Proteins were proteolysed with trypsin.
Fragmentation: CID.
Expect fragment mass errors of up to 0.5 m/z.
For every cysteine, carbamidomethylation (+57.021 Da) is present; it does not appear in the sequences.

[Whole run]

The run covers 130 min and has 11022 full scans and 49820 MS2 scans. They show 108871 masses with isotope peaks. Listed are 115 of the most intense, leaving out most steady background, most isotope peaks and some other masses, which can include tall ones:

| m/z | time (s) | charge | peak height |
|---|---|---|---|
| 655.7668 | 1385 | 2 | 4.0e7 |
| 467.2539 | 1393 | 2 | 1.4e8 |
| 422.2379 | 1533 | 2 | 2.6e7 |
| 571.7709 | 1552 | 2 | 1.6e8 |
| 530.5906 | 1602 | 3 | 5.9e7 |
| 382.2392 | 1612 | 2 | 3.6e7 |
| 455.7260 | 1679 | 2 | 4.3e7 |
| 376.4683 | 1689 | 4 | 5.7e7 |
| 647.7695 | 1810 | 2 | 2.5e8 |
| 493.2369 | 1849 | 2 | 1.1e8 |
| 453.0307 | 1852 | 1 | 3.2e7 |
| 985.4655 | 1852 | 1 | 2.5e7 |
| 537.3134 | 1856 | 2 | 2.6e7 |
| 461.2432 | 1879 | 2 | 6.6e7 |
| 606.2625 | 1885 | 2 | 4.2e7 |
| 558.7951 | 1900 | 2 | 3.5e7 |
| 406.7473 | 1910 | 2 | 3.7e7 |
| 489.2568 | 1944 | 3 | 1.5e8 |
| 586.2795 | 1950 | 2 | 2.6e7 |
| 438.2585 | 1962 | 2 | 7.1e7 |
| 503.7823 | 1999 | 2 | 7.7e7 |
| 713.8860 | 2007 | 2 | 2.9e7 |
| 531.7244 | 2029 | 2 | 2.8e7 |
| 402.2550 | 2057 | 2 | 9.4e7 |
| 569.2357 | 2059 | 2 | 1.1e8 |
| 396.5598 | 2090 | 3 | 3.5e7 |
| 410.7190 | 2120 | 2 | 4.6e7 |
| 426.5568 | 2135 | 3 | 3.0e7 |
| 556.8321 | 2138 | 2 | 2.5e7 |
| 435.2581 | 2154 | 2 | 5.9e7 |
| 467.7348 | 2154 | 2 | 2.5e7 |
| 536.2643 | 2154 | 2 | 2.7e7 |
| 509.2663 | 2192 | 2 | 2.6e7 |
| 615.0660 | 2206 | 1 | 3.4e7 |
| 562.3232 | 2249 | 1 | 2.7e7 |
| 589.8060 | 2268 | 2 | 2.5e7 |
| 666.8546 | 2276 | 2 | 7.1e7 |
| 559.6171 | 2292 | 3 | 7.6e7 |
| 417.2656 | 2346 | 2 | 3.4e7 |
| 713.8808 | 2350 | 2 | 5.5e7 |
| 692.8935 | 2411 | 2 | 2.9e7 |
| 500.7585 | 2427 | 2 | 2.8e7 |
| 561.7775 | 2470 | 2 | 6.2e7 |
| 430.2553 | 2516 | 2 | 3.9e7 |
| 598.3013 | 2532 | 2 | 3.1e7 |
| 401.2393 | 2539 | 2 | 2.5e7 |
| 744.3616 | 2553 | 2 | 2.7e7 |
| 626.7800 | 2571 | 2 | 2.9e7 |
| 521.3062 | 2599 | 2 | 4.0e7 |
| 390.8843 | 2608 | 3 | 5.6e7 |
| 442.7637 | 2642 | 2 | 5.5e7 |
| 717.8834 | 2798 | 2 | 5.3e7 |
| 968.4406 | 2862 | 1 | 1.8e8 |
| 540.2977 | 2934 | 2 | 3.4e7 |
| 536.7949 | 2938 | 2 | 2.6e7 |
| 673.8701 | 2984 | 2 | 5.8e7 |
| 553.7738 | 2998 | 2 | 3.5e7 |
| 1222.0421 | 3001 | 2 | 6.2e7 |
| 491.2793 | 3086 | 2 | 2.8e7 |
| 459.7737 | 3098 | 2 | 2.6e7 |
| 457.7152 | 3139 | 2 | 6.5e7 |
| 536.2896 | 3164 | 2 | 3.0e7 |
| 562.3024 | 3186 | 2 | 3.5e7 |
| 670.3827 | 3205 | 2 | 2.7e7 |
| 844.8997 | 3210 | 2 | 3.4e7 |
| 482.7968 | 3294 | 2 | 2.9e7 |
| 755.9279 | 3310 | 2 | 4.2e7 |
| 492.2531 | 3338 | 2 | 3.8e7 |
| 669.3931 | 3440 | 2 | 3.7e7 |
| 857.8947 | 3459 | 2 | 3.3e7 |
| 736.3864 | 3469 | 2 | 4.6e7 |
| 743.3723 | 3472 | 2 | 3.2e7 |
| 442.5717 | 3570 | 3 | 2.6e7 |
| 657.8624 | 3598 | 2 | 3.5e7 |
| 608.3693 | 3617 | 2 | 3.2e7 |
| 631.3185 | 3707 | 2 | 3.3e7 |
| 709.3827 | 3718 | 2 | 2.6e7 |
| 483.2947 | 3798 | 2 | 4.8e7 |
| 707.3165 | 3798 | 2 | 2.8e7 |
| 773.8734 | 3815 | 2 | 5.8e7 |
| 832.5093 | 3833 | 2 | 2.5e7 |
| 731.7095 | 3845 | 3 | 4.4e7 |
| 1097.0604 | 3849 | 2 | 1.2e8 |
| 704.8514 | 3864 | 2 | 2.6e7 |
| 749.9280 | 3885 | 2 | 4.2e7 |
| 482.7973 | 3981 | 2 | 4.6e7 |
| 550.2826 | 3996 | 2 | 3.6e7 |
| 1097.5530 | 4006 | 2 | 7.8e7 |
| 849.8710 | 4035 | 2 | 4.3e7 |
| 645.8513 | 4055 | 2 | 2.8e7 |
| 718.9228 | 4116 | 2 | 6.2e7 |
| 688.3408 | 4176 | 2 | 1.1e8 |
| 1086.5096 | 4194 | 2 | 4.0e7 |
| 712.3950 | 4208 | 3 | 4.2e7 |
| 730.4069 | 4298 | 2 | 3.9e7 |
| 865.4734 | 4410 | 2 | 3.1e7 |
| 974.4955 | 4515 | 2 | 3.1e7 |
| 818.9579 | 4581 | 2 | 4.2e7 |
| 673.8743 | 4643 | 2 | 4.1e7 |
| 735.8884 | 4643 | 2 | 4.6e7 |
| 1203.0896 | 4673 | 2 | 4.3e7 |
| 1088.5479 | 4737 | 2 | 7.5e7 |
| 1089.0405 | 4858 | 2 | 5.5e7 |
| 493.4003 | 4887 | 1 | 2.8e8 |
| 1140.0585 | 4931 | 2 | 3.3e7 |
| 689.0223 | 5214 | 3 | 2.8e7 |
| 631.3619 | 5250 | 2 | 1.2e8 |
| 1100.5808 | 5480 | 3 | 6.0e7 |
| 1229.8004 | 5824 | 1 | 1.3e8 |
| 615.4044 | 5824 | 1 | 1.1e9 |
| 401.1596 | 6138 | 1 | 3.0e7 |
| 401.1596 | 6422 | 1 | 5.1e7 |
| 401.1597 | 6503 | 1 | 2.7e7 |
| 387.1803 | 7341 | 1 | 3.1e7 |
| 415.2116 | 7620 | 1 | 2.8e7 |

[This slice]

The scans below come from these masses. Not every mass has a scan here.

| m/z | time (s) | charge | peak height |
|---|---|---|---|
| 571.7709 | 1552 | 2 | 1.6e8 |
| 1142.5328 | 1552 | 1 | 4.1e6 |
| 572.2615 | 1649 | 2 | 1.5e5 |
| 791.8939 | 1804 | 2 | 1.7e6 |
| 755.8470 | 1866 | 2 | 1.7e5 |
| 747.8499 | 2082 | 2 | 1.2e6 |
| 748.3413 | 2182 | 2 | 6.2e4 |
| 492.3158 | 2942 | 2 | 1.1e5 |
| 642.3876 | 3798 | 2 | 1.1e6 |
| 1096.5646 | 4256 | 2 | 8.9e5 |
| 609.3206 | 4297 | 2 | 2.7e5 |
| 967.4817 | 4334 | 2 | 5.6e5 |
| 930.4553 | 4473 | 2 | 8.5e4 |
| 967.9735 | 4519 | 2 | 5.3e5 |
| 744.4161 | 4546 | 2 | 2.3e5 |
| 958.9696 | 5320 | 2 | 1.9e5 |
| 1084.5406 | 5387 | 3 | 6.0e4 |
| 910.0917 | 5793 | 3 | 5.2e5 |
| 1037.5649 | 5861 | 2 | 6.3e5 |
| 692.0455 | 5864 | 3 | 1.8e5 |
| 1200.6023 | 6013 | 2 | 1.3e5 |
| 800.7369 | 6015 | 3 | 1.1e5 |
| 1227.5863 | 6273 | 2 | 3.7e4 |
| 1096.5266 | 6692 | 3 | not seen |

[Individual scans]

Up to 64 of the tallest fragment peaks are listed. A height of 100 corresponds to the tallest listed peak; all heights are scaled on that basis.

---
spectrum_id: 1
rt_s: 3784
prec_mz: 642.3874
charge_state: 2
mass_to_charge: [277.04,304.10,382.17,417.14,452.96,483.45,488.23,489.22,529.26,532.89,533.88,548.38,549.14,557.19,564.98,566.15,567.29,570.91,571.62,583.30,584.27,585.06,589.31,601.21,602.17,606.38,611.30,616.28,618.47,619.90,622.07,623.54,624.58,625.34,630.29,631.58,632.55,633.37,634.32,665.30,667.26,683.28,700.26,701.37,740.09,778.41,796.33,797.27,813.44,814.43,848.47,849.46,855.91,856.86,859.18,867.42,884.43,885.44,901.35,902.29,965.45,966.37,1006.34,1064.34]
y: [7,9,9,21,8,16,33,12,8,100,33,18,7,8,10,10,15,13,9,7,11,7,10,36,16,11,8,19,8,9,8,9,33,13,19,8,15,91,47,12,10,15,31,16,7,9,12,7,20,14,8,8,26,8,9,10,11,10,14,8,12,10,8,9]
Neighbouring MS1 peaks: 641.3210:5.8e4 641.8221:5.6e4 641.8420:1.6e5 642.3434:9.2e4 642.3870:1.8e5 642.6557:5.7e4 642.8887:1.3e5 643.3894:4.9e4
ID: LGTQALVLALER
Confidence in the match: 0.99
Marked peaks: 633.37 (parent-H2O^2), 601.21 (y5), 488.23 (y4), 700.26 (y6), 417.14 (y3), 813.44 (y7), 602.17 (y5 iso1), 701.37 (y6 iso1), 567.29 (b6-NH3), 683.28 (b7), 489.22 (y4 iso1), 665.30 (b7-H2O), 796.33 (b8), 584.27 (b6), 884.43 (y8), 867.42 (b9), 304.10 (y2), 778.41 (b8-H2O), 382.17 (b4-H2O), 557.19 (y10^2), 849.46 (b9-H2O), 583.30 (y5-H2O), 797.27 (b8 iso1)

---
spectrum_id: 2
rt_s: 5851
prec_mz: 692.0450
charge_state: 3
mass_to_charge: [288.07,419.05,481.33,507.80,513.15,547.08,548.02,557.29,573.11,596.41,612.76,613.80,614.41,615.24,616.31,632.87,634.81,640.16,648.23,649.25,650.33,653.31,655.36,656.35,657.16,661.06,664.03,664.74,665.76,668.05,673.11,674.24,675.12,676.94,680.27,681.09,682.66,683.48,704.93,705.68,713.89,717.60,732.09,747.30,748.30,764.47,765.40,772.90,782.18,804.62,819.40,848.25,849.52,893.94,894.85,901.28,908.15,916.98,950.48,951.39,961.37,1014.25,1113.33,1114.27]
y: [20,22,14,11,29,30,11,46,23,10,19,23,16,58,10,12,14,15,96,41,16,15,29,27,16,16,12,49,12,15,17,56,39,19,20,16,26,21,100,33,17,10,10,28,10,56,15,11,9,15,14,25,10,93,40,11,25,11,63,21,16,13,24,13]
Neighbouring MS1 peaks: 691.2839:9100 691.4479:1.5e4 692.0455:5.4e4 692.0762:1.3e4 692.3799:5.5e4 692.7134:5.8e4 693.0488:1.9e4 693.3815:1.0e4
ID: LQN(+0.98)GVTATDLVLTVTQMLR
Confidence in the match: 0.90
Marked peaks: 704.93 (b14-H2O^2), 648.23 (y5), 893.94 (b17^2), 950.48 (b18^2), 764.47 (b15^2), 664.74 (b13^2), 557.29 (b11^2), 649.25 (y5 iso1), 547.08 (y4), 513.15 (b5), 655.36 (b13-H2O^2), 747.30 (y6), 848.25 (y7), 1113.33 (b11), 613.80 (b12^2), 419.05 (y3), 288.07 (y2), 713.89 (b14^2), 961.37 (y8), 819.40 (b16-H2O^2), 481.33 (y8^2), 1114.27 (b11 iso1), 1014.25 (b10), 916.98 (y17^2), 901.28 (b9), 507.80 (b10^2), 548.02 (y4 iso1), 748.30 (y6 iso1)

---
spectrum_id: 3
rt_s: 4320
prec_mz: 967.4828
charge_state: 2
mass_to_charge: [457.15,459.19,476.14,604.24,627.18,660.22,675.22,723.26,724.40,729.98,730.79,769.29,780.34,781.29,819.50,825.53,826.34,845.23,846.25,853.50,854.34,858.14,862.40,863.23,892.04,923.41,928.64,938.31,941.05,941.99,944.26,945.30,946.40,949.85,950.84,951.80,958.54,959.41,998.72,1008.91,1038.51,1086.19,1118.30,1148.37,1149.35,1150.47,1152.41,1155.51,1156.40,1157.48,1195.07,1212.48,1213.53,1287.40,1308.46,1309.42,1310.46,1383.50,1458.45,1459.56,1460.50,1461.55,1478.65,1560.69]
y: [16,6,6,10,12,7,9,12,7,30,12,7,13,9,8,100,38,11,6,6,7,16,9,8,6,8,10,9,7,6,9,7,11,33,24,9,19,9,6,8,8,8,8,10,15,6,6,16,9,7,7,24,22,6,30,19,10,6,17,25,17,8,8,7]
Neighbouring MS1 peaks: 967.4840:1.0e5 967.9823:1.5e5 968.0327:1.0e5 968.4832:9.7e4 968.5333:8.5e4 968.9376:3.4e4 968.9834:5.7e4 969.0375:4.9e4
ID: QVFTPNVDATNSWLWR
Confidence in the match: 0.90
Marked peaks: 729.98 (y12^2), 958.54 (parent-H2O^2), 1458.45 (y12), 457.15 (y3-NH3), 780.34 (y13^2), 1148.37 (y9), 944.26 (y7-H2O or a9), 769.29 (b7-NH3), 660.22 (y4), 459.19 (b4-NH3), 476.14 (b4)

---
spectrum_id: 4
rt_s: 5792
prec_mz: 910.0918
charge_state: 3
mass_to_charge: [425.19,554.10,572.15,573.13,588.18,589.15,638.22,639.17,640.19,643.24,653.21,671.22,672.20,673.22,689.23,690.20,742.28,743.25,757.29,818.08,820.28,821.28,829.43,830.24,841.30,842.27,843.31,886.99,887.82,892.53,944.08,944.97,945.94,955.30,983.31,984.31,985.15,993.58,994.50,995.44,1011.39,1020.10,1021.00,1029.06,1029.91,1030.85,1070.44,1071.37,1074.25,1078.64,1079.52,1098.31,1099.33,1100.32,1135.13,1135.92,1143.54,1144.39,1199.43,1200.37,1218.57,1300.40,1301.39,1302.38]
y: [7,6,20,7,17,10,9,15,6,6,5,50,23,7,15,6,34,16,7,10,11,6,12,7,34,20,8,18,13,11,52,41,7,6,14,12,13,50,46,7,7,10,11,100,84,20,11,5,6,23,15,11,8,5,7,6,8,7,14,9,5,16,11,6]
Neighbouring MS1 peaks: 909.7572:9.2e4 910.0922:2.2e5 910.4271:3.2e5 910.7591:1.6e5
ID: DDVELVAVNDPFITTDYMTYMFK selected as M+1
Confidence in the match: 0.90
Marked peaks: 1029.06 (y17^2), 944.08 (y15^2), 671.22 (b6), 993.58 (y16^2), 841.30 (b8), 742.28 (b7), 1078.64 (y18^2), 842.27 (b8 iso1), 572.15 (b5), 886.99 (y14^2), 588.18 (y4), 1300.40 (y10), 743.25 (b7 iso1), 689.23 (y5), 983.31 (y7), 1199.43 (y9), 829.43 (y13^2), 820.28 (y6), 1070.44 (b10 or b19^2), 1098.31 (y8), 1301.39 (y10 iso1), 1020.10 (b18^2 or y17-H2O^2), 1200.37 (y9 iso1), 1099.33 (y8 iso1), 425.19 (y3), 573.13 (b5 iso1), 1135.13 (y19^2), 955.30 (b9), 643.24 (a6), 690.20 (y5 iso1), 554.10 (b5-H2O), 821.28 (y6 iso1), 653.21 (b6-H2O)

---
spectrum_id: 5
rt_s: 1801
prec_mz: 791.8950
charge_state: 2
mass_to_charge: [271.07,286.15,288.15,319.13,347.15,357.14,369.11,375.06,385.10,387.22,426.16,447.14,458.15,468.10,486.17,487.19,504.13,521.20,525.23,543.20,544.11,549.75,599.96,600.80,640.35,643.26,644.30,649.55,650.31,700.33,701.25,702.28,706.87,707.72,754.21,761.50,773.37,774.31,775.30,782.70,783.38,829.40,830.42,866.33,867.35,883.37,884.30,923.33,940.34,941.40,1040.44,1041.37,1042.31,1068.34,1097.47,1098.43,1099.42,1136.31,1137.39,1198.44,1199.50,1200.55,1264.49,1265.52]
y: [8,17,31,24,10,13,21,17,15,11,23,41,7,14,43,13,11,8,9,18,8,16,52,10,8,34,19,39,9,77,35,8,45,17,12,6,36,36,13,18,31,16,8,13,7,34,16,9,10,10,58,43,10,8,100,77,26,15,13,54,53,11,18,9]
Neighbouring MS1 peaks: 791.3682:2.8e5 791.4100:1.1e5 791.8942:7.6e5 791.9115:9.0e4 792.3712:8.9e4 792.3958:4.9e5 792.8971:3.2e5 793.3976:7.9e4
ID: AVDVTGPNEGPVQGSR
Confidence in the match: 0.99
Marked peaks: 1097.47 (y11), 1098.43 (y11 iso1), 700.33 (y7), 1040.44 (y10), 1198.44 (y12), 599.96 (y12^2), 706.87 (y14^2), 1041.37 (y10 iso1), 486.17 (b5), 447.14 (y4), 649.55 (y13^2), 701.25 (y7 iso1), 883.37 (b9), 643.26 (y6), 319.13 (y3), 782.70 (parent-H2O^2), 1264.49 (b13), 543.20 (b6), 286.15 (b3), 829.40 (y8), 884.30 (b9 iso1), 385.10 (b4), 468.10 (b5-H2O), 866.33 (b9-NH3), 487.19 (b5 iso1), 357.14 (a4), 754.21 (b8), 940.34 (b10), 923.33 (b10-NH3), 1265.52 (b13 iso1), 525.23 (b6-H2O), 544.11 (b6 iso1), 640.35 (b7), 830.42 (y8 iso1), 521.20 (y10^2), 867.35 (b9-NH3 iso1), 458.15 (a5)

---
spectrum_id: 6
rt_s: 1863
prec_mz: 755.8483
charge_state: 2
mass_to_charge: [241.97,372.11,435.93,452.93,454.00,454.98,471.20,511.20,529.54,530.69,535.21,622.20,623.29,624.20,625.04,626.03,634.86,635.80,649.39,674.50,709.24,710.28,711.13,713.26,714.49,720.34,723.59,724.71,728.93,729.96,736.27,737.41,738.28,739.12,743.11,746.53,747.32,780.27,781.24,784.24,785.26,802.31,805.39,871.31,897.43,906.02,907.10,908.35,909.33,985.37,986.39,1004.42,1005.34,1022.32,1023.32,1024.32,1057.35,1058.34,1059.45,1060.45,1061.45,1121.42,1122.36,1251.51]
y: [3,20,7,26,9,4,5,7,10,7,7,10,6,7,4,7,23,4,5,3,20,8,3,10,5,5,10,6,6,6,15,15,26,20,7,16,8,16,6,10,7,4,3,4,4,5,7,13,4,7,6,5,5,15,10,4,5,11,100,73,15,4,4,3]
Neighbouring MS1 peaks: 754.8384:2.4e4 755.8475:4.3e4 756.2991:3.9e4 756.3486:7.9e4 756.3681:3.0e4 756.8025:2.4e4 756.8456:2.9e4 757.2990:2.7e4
ID: EIM(+15.99)VNQASSCDLK
Confidence in the match: 0.99
Marked peaks: 634.86 (y11^2), 709.24 (y6), 372.11 (b3-H2O), 780.27 (y7), 746.53 (parent-H2O^2), 1022.32 (y9), 908.35 (y8), 1023.32 (y9 iso1), 784.24 (b7-H2O), 622.20 (y5), 713.26 (b6-H2O), 710.28 (y6 iso1), 535.21 (y4), 781.24 (y7 iso1), 1005.34 (y9-NH3), 471.20 (b4-H2O), 1004.42 (y9-H2O), 871.31 (b8-H2O), 1121.42 (y10), 802.31 (b7), 909.33 (y8 iso1)

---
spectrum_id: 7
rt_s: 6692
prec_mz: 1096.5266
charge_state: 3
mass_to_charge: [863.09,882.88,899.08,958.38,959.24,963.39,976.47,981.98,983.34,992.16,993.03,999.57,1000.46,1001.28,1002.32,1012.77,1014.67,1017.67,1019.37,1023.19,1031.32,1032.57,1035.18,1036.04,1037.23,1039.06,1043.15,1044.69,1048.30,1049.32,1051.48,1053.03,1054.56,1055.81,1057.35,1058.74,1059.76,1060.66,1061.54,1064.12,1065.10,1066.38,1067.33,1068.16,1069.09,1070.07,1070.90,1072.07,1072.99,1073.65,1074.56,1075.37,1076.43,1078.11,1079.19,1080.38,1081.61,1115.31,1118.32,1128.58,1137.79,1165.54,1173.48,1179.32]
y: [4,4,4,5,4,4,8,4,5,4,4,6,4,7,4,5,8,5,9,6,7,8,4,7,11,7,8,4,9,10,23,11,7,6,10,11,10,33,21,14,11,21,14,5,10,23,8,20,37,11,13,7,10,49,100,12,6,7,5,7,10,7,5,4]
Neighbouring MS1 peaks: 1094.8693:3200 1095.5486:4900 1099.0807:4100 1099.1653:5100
ID: none found

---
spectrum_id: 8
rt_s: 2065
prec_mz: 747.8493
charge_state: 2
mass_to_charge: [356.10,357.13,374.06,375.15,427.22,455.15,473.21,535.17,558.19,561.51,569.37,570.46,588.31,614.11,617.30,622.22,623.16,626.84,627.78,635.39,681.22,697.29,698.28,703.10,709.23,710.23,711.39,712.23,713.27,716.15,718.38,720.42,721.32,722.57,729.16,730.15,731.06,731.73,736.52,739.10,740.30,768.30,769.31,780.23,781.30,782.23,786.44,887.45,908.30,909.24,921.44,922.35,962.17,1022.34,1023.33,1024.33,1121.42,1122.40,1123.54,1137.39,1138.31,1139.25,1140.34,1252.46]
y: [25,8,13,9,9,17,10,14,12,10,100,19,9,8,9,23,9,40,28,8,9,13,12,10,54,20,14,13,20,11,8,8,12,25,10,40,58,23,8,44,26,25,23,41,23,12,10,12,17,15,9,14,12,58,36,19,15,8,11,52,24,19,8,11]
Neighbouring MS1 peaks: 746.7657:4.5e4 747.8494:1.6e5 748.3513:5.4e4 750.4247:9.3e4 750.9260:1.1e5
Relative to scan 6, this peptide measures about 16.00 Da lighter. Recurring here: scan 6's y4, y5, y6, y7, y8, y9 and y10. Moved by the same mass, divided by the ion's charge: that scan's b7 to 786.44, y11^2 to 626.84.
ID: EIMVNQASSCDLK
Confidence in the match: 0.99
Marked peaks: 569.37 (b5-H2O), 1022.34 (y9), 709.23 (y6), 739.10 (parent-H2O^2), 780.23 (y7), 626.84 (y11^2), 1023.33 (y9 iso1), 768.30 (b7-H2O), 356.10 (b3-H2O), 622.22 (y5), 781.30 (y7 iso1), 710.23 (y6 iso1), 570.46 (b5-H2O iso1), 455.15 (b4-H2O), 908.30 (y8), 1121.42 (y10), 535.17 (y4), 374.06 (b3), 697.29 (b6-H2O), 1252.46 (y11), 786.44 (b7), 473.21 (b4), 623.16 (y5 iso1), 1122.40 (y10 iso1)

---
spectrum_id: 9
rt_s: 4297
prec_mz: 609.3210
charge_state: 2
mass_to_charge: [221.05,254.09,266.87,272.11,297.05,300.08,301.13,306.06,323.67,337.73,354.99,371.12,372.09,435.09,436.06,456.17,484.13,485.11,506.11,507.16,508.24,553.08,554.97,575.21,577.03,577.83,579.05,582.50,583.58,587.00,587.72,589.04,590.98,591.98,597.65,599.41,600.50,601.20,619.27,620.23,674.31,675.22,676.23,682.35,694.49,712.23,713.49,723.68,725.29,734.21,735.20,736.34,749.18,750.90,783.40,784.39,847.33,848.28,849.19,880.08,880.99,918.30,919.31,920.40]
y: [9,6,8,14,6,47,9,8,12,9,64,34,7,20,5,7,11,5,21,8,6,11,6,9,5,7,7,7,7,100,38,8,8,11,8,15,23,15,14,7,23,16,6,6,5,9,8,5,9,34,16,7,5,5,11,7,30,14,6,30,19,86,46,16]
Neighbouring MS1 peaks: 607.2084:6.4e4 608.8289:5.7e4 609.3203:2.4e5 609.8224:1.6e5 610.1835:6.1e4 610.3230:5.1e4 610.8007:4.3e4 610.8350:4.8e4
ID: LWALDIAEMR
Confidence in the match: 0.99
Marked peaks: 918.30 (y8), 300.08 (b2), 919.31 (y8 iso1), 371.12 (b3), 734.21 (y6), 847.33 (y7), 600.50 (parent-H2O^2), 506.11 (y4), 435.09 (y3), 735.20 (y6 iso1), 272.11 (a2), 619.27 (y5), 848.28 (y7 iso1), 783.40 (b7), 484.13 (b4), 712.23 (b6), 306.06 (y2), 507.16 (y4 iso1), 372.09 (b3 iso1), 456.17 (a4), 620.23 (y5 iso1), 784.39 (b7 iso1), 436.06 (y3 iso1)

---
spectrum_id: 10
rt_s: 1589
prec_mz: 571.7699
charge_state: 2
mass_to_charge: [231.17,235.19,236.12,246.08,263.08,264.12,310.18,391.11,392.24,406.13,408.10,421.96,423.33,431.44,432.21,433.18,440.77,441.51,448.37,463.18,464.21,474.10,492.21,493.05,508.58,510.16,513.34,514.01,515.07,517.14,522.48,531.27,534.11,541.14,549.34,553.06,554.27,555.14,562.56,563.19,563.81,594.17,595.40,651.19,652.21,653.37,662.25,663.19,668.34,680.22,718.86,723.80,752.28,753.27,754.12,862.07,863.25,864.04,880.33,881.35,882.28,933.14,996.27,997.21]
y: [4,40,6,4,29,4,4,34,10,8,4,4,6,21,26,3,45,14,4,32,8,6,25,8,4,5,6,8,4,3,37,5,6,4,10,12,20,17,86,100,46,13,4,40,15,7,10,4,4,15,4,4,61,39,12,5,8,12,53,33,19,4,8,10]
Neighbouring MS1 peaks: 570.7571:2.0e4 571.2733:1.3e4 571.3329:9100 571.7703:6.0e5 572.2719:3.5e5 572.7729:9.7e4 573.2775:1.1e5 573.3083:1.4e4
ID: VYQTGMGCVK
Confidence in the match: 0.99
Marked peaks: 563.19 (parent-H2O^2), 752.28 (y7), 880.33 (y8), 440.77 (y8^2), 651.19 (y6), 235.19 (a2), 522.48 (y9^2), 391.11 (b3), 881.35 (y8 iso1), 463.18 (y4), 263.08 (b2), 492.21 (b4), 680.22 (b6), 652.21 (y6 iso1), 594.17 (y5), 662.25 (b6-H2O), 549.34 (b5), 392.24 (b3 iso1), 406.13 (y3), 493.05 (b4 iso1), 863.25 (y8-NH3), 996.27 (b9), 474.10 (b4-H2O), 531.27 (b5-H2O), 246.08 (y2)

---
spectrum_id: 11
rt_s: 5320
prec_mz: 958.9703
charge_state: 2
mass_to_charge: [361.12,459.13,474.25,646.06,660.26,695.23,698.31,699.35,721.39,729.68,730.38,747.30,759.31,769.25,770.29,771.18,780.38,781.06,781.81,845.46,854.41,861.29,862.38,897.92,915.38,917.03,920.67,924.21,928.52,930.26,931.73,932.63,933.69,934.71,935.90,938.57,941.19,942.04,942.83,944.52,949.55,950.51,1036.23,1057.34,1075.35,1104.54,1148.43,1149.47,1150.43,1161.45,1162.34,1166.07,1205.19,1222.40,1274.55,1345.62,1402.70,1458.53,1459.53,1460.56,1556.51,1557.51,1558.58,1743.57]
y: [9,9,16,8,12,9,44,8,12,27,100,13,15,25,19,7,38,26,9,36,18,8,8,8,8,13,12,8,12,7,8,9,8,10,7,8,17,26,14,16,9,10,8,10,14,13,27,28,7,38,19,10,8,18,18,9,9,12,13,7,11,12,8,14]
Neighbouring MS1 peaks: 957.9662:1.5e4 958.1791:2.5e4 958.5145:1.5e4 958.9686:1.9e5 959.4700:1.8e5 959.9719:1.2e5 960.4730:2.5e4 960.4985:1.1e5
Against scan 3, the neutral mass is about 17.03 Da lighter. The peaks in common include scan 3's y4, y9, y12, y12^2 and y13^2. Shifted by that mass: scan 3's b4 to 459.13.
ID: (-17.03)-QVFTPNVDATNSWLWR
Confidence in the match: 0.99
Marked peaks: 780.38 (y13^2), 1148.43 (y9), 729.68 (y12^2), 769.25 (b7), 474.25 (y3), 1459.53 (y12 iso1), 747.30 (y5), 1557.51 (b14 iso1), 660.26 (y4), 1458.53 (y12), 1556.51 (b14), 361.12 (y2), 459.13 (b4), 861.29 (y6)

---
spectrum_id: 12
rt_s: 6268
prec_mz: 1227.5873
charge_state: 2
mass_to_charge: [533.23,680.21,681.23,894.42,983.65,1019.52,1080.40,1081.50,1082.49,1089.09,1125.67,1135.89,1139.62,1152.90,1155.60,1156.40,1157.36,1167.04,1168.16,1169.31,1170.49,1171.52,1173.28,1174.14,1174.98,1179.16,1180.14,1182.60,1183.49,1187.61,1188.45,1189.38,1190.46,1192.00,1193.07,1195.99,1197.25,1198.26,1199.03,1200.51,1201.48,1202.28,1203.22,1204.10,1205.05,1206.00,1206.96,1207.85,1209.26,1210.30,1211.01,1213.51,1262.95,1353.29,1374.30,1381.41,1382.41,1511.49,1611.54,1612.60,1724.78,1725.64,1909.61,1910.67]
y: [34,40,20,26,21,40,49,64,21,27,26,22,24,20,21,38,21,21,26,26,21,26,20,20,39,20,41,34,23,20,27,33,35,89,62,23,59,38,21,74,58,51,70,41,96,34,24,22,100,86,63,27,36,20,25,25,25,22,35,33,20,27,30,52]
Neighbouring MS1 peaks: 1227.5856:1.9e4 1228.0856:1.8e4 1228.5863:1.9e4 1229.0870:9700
ID: CDGVIGQLTEDWGETLFSALSR
Confidence in the match: 0.90
Marked peaks: 1080.40 (y10), 680.21 (y6), 1611.54 (y14), 533.23 (y5), 1612.60 (y14 iso1), 1909.61 (y17), 1188.45 (b11), 894.42 (y8), 1381.41 (y12), 1382.41 (y12 iso1), 1374.30 (b12), 1724.78 (y15), 681.23 (y6 iso1)

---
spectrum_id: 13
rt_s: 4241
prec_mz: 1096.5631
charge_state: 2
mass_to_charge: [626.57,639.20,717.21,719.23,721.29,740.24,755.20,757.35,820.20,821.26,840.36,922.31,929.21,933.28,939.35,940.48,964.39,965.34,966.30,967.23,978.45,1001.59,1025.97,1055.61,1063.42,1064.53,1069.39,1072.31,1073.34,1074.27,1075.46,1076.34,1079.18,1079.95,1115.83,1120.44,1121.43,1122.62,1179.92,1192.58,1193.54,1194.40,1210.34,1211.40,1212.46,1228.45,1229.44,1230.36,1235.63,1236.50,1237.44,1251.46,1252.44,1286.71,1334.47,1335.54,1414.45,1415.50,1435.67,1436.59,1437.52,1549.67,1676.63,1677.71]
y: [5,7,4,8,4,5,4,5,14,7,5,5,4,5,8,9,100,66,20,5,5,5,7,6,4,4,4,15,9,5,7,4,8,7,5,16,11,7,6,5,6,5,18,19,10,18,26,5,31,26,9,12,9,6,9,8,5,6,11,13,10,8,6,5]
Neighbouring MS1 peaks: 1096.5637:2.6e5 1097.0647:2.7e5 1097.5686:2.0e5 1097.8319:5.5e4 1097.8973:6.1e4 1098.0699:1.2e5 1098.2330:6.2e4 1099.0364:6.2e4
ID: SSGVNAGALTVDGVPIDSYLTR
Confidence in the match: 0.90
Marked peaks: 964.39 (y8), 965.34 (y8 iso1), 1235.63 (y11), 1236.50 (y11 iso1), 1211.40 (b14-NH3), 1210.34 (b14-H2O), 1228.45 (b14), 1120.44 (y10), 1072.31 (b12), 1121.43 (y10 iso1), 1435.67 (y13), 1212.46 (b14-NH3 iso1), 1334.47 (y12), 1073.34 (b12 iso1), 940.48 (b11-NH3), 939.35 (b11-H2O), 1335.54 (y12 iso1), 639.20 (y5), 1676.63 (y16), 1677.71 (y16 iso1), 757.35 (b9), 840.36 (b10-H2O), 740.24 (b9-NH3), 1063.42 (y9)

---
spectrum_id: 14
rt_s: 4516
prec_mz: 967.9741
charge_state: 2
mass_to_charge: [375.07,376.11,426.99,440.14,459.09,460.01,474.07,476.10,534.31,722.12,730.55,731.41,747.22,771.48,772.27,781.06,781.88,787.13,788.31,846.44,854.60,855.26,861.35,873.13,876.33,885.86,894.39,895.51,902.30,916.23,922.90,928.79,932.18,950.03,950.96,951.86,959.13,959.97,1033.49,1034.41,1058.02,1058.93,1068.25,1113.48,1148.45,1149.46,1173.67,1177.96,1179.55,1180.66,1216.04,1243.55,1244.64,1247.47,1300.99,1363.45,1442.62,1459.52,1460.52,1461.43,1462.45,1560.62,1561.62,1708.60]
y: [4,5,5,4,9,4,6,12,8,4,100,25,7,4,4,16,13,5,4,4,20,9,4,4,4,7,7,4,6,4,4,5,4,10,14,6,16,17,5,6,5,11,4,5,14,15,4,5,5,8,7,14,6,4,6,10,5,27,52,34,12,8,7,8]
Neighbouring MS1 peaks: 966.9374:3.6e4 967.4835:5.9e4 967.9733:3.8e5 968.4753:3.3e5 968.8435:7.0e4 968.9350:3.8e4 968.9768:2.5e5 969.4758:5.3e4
Against scan 11, the neutral mass is about 18.01 Da heavier. The peaks in common include scan 11's y3, y5, y6 and y9. Moved by the same mass: that scan's b7 to 787.13.
ID: QVFTPN(+0.98)VDATNSWLWR
Confidence in the match: 0.95
Marked peaks: 730.55 (y12^2), 1459.52 (y12), 854.60 (y14^2), 959.13 (parent-H2O^2), 781.06 (y13^2), 1148.45 (y9), 476.10 (b4), 459.09 (b4-NH3), 1560.62 (y13), 747.22 (y5), 1561.62 (y13 iso1), 474.07 (y3), 902.30 (b8), 1033.49 (y8), 787.13 (b7), 1442.62 (y12-NH3), 375.07 (b3), 861.35 (y6)

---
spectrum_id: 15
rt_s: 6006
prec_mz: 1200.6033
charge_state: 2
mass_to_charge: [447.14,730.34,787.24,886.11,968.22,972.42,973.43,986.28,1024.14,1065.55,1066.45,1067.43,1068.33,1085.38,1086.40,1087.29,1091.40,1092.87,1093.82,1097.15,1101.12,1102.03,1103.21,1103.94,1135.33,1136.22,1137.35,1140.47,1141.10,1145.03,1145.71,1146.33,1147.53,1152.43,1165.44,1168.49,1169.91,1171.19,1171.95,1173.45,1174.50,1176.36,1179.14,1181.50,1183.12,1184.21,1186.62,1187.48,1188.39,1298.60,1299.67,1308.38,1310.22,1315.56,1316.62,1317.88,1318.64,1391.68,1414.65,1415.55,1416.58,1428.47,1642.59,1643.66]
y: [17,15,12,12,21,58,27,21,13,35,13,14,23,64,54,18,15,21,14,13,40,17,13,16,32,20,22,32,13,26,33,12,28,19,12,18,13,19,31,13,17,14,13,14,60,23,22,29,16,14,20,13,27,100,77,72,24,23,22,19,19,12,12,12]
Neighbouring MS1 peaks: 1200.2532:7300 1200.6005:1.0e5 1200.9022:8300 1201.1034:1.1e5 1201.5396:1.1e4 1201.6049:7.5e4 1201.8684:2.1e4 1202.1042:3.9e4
ID: AQAWGDEDLVETLNQLEEVLK
Confidence in the match: 0.99
Marked peaks: 1315.56 (y11), 1316.62 (y11 iso1), 1085.38 (b10 or y9), 972.42 (y8), 1101.12 (y19^2), 1065.55 (y18^2), 973.43 (y8 iso1), 1068.33 (b10-NH3), 1186.62 (y10), 1414.65 (y12), 968.22 (b9-H2O), 986.28 (b9), 1415.55 (y12 iso1), 1168.49 (y10-H2O), 730.34 (y6), 1298.60 (y11-NH3 or b12-NH3), 1067.43 (b10-H2O or y9-H2O), 1642.59 (y14 or a15), 1428.47 (b13)

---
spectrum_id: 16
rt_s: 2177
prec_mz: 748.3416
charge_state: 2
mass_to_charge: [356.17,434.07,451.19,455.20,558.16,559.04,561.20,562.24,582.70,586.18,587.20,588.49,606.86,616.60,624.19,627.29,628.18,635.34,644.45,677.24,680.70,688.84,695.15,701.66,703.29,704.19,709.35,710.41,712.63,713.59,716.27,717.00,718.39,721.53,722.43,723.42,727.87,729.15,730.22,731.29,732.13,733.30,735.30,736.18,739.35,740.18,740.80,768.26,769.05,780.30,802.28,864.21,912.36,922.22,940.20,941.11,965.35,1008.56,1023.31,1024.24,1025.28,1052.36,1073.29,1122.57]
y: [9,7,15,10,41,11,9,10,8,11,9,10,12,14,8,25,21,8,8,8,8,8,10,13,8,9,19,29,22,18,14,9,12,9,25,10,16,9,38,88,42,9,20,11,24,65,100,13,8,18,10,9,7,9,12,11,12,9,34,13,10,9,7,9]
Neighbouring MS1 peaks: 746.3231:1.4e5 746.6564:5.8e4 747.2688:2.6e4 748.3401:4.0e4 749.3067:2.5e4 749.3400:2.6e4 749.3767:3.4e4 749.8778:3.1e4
ID: EIMVN(+0.98)QASSCDLK
Confidence in the match: 0.50
Not ruled out: EIMVNQ(+0.98)ASSCDLK, probability 0.50
Too few site-determining ions to place the modification firmly.
Marked peaks, taking the likeliest candidate: 740.18 (parent-NH3^2), 1023.31 (y9), 627.29 (y11^2), 739.35 (parent-H2O^2), 709.35 (y6), 780.30 (y7), 716.27 (b6), 1024.24 (y9 iso1), 455.20 (b4-H2O), 356.17 (b3-H2O), 1122.57 (y10)

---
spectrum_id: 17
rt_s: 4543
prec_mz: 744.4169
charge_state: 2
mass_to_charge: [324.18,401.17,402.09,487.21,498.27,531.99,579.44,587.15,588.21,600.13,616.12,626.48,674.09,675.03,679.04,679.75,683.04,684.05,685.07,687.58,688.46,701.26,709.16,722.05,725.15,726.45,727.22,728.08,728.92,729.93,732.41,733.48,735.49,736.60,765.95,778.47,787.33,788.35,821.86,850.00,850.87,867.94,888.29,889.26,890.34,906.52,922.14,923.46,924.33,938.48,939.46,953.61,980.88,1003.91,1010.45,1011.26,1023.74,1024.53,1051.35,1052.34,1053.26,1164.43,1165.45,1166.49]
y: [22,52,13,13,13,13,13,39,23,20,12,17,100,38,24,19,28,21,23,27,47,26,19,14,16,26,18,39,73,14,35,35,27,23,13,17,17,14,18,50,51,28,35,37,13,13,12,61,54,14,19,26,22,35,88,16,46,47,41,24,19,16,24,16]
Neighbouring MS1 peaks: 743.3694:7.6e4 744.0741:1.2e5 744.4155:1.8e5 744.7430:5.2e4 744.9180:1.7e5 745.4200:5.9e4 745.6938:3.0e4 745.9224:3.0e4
ID: IPILYTLSWPER
Confidence in the match: 0.99
Marked peaks: 674.09 (y5), 401.17 (y3), 1051.35 (y8), 587.15 (y4), 675.03 (y5 iso1), 888.29 (y7), 735.49 (parent-H2O^2), 701.26 (b6), 1052.34 (y8 iso1), 324.18 (b3), 600.13 (b5), 787.33 (y6), 1164.43 (y9), 402.09 (y3 iso1)

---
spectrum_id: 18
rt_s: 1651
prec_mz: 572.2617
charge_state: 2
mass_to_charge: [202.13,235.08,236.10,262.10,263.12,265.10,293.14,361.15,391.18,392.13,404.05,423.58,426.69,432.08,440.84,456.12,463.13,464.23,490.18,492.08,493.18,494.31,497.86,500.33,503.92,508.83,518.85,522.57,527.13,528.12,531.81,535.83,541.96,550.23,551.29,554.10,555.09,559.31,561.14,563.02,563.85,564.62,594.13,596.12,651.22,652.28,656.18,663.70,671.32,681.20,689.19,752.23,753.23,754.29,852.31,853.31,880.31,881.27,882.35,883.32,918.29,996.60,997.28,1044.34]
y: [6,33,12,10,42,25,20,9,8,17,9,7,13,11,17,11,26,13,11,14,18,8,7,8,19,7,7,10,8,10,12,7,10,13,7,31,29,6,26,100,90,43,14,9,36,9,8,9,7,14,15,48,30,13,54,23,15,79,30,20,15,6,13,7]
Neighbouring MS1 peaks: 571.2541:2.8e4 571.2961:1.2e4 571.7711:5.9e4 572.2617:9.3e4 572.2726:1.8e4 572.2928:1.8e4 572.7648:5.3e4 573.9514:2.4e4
Against scan 10, this peptide measures about 0.98 Da heavier. The peaks in common include scan 10's b2, y4, y5, y6 and y7.
ID: VYQ(+0.98)TGMGCVK
Confidence in the match: 0.99
Marked peaks: 563.02 (parent-H2O^2), 881.27 (y8), 752.23 (y7), 263.12 (b2), 651.22 (y6), 235.08 (a2), 882.35 (y8 iso1), 753.23 (y7 iso1), 463.13 (y4), 493.18 (b4), 392.13 (b3), 880.31 (b8-H2O), 594.13 (y5), 681.20 (b6), 997.28 (b9), 550.23 (b5), 652.28 (y6 iso1), 494.31 (b4 iso1), 1044.34 (y9)

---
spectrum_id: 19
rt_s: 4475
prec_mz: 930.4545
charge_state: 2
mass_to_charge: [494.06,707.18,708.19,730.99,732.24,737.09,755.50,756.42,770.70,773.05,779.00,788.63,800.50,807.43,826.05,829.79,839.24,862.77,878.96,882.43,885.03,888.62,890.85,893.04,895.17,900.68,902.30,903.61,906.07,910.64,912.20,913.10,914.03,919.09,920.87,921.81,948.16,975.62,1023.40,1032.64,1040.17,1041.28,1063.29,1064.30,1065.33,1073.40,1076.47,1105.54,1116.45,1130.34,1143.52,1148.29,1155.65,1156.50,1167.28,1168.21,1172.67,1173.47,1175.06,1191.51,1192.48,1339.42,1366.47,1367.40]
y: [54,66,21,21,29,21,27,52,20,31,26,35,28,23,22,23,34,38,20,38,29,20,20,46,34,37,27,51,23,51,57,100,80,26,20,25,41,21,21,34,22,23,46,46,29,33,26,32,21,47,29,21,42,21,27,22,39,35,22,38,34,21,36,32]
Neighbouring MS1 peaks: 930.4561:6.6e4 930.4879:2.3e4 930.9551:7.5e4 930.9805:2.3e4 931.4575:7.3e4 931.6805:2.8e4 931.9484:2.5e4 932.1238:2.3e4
ID: FINFFQDQINVSEMK
Confidence in the match: 0.99
Marked peaks: 707.18 (y6), 912.20 (b7), 494.06 (y4), 1063.29 (y9), 948.16 (y8), 1191.51 (y10), 1366.47 (b11), 1192.48 (y10 iso1), 1367.40 (b11 iso1), 1040.17 (b8), 708.19 (y6 iso1)

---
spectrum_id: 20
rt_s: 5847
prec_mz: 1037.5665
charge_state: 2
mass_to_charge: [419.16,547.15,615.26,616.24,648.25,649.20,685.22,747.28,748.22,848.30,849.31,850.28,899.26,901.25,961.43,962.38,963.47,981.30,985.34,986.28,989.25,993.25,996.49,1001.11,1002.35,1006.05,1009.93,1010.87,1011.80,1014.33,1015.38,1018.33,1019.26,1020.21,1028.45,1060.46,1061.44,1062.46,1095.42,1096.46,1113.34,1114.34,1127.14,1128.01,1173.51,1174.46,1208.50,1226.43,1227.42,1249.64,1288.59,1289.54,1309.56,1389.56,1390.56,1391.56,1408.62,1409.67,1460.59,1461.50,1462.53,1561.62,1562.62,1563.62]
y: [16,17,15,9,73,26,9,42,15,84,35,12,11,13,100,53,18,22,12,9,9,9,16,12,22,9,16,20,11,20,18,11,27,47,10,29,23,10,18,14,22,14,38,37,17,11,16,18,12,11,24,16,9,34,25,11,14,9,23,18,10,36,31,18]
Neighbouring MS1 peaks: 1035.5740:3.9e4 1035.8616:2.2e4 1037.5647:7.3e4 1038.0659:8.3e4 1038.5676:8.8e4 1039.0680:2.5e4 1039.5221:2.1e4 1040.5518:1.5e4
Same neutral mass as scan 2, at another charge and at about the same time. Recurring here: scan 2's b10, b11, y3, y4, y5, y6, y7 and y8.
ID: LQN(+0.98)GVTATDLVLTVTQMLR
Confidence in the match: 0.85
Not ruled out: LQ(+0.98)NGVTATDLVLTVTQMLR, probability 0.05
Too few site-determining ions to place the modification firmly.
Marked peaks, taking the likeliest candidate: 961.43 (y8), 848.30 (y7), 648.25 (y5), 962.38 (y8 iso1), 747.28 (y6), 1561.62 (y14), 849.31 (y7 iso1), 1389.56 (y12), 1562.62 (y14 iso1), 1060.46 (y9), 649.20 (y5 iso1), 1390.56 (y12 iso1), 1288.59 (y11), 1061.44 (y9 iso1), 1460.59 (y13), 1113.34 (b11), 1014.33 (b10), 1226.43 (b12), 1461.50 (y13 iso1), 1095.42 (b11-H2O), 1173.51 (y10), 547.15 (y4), 419.16 (y3), 1208.50 (b12-H2O), 1289.54 (y11 iso1), 748.22 (y6 iso1), 1096.46 (b11-H2O iso1), 1114.34 (b11 iso1), 1408.62 (b14-H2O), 901.25 (b9), 1227.42 (b12 iso1), 1174.46 (y10 iso1), 1028.45 (parent-H2O^2), 1409.67 (b14-H2O iso1), 685.22 (b7), 1309.56 (b13-H2O)

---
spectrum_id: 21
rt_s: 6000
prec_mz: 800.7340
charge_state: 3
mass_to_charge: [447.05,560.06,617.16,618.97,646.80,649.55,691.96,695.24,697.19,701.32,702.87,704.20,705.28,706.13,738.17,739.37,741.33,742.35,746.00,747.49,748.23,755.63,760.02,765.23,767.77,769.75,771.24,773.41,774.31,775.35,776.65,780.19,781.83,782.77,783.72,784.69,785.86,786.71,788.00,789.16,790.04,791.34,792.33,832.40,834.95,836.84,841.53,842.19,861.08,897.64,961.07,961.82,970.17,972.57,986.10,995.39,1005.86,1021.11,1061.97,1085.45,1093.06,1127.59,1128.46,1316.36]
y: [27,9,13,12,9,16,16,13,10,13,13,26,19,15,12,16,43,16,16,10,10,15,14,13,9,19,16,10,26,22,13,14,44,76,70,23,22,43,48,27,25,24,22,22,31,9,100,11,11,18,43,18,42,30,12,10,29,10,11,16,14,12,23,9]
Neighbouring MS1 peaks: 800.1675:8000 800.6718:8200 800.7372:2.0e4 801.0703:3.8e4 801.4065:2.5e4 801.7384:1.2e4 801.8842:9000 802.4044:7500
ID: AQAWGDEDLVETLNQLEEVLK
Confidence in the match: 0.60
Marked peaks: 741.33 (b7-NH3), 972.57 (y8), 1085.45 (b10 or y9), 742.35 (b7-NH3 iso1), 617.16 (y5), 1127.59 (b20^2)

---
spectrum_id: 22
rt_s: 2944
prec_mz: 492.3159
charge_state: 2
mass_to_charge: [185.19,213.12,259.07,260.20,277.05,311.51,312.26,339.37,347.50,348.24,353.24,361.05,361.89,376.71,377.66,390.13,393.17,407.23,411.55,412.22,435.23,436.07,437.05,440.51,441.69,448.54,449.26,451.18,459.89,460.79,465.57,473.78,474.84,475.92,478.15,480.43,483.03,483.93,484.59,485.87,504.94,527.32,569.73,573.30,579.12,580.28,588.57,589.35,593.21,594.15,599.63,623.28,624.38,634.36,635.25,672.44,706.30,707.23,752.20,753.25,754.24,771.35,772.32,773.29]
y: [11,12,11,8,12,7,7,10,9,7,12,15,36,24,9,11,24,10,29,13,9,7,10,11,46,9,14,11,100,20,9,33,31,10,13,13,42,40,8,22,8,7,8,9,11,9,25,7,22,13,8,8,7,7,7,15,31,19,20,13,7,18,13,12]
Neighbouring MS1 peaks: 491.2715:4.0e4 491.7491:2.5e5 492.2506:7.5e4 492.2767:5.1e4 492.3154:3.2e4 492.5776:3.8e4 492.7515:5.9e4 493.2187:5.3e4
ID: LVVVVLADR
Confidence in the match: 0.99
Marked peaks: 483.03 (parent-H2O^2), 393.17 (b4-H2O), 771.35 (y7), 361.05 (y3), 672.44 (y6), 213.12 (b2), 185.19 (a2), 573.30 (y5), 623.28 (b6), 312.26 (b3)

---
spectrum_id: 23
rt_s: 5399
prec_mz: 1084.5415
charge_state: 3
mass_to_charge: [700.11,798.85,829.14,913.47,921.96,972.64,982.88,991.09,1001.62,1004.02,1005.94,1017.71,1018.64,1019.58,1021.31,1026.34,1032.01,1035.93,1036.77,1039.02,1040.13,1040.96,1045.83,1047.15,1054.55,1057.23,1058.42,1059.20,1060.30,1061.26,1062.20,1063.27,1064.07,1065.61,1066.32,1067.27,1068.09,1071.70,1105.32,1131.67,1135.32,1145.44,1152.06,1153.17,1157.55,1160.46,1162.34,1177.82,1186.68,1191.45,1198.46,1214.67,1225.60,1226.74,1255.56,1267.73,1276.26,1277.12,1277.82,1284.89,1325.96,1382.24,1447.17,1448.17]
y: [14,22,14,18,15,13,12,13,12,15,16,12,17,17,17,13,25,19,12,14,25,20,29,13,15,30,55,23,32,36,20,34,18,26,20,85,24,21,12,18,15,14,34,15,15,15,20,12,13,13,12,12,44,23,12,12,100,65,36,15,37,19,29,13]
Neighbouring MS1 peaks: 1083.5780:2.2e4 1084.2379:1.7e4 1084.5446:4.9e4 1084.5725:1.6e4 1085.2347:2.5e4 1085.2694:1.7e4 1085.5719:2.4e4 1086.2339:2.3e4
ID: AMGVELVTFEQATSTADFISLHMPLTPDTK selected as M+1
Confidence in the match: 0.60
Marked peaks: 1276.26 (y23^2), 1225.60 (y22^2), 1325.96 (y24^2), 1152.06 (y21^2), 1382.24 (y25^2)

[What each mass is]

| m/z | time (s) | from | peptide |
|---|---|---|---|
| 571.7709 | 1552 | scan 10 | VYQTGMGCVK |
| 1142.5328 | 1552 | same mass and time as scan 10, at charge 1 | VYQTGMGCVK |
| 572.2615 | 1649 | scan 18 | VYQ(+0.98)TGMGCVK |
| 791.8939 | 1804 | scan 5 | AVDVTGPNEGPVQGSR |
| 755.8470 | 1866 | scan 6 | EIM(+15.99)VNQASSCDLK |
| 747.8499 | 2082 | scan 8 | EIMVNQASSCDLK |
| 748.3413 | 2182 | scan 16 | EIMVN(+0.98)QASSCDLK (site uncertain) |
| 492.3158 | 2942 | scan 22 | LVVVVLADR |
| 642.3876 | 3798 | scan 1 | LGTQALVLALER |
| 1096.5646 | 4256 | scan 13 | SSGVNAGALTVDGVPIDSYLTR |
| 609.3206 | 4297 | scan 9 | LWALDIAEMR |
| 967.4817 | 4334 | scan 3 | QVFTPNVDATNSWLWR |
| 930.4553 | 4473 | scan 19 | FINFFQDQINVSEMK |
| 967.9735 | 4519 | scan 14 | QVFTPN(+0.98)VDATNSWLWR |
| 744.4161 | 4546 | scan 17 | IPILYTLSWPER |
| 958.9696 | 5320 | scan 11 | (-17.03)-QVFTPNVDATNSWLWR |
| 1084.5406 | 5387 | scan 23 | AMGVELVTFEQATSTADFISLHMPLTPDTK selected as M+1 (uncertain) |
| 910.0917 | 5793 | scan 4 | DDVELVAVNDPFITTDYMTYMFK selected as M+1 |
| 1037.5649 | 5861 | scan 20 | LQN(+0.98)GVTATDLVLTVTQMLR (site uncertain) |
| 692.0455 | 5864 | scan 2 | LQN(+0.98)GVTATDLVLTVTQMLR |
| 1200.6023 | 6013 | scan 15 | AQAWGDEDLVETLNQLEEVLK |
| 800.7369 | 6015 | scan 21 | AQAWGDEDLVETLNQLEEVLK (uncertain) |
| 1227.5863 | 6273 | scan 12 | CDGVIGQLTEDWGETLFSALSR |
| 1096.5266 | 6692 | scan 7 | unlabelled |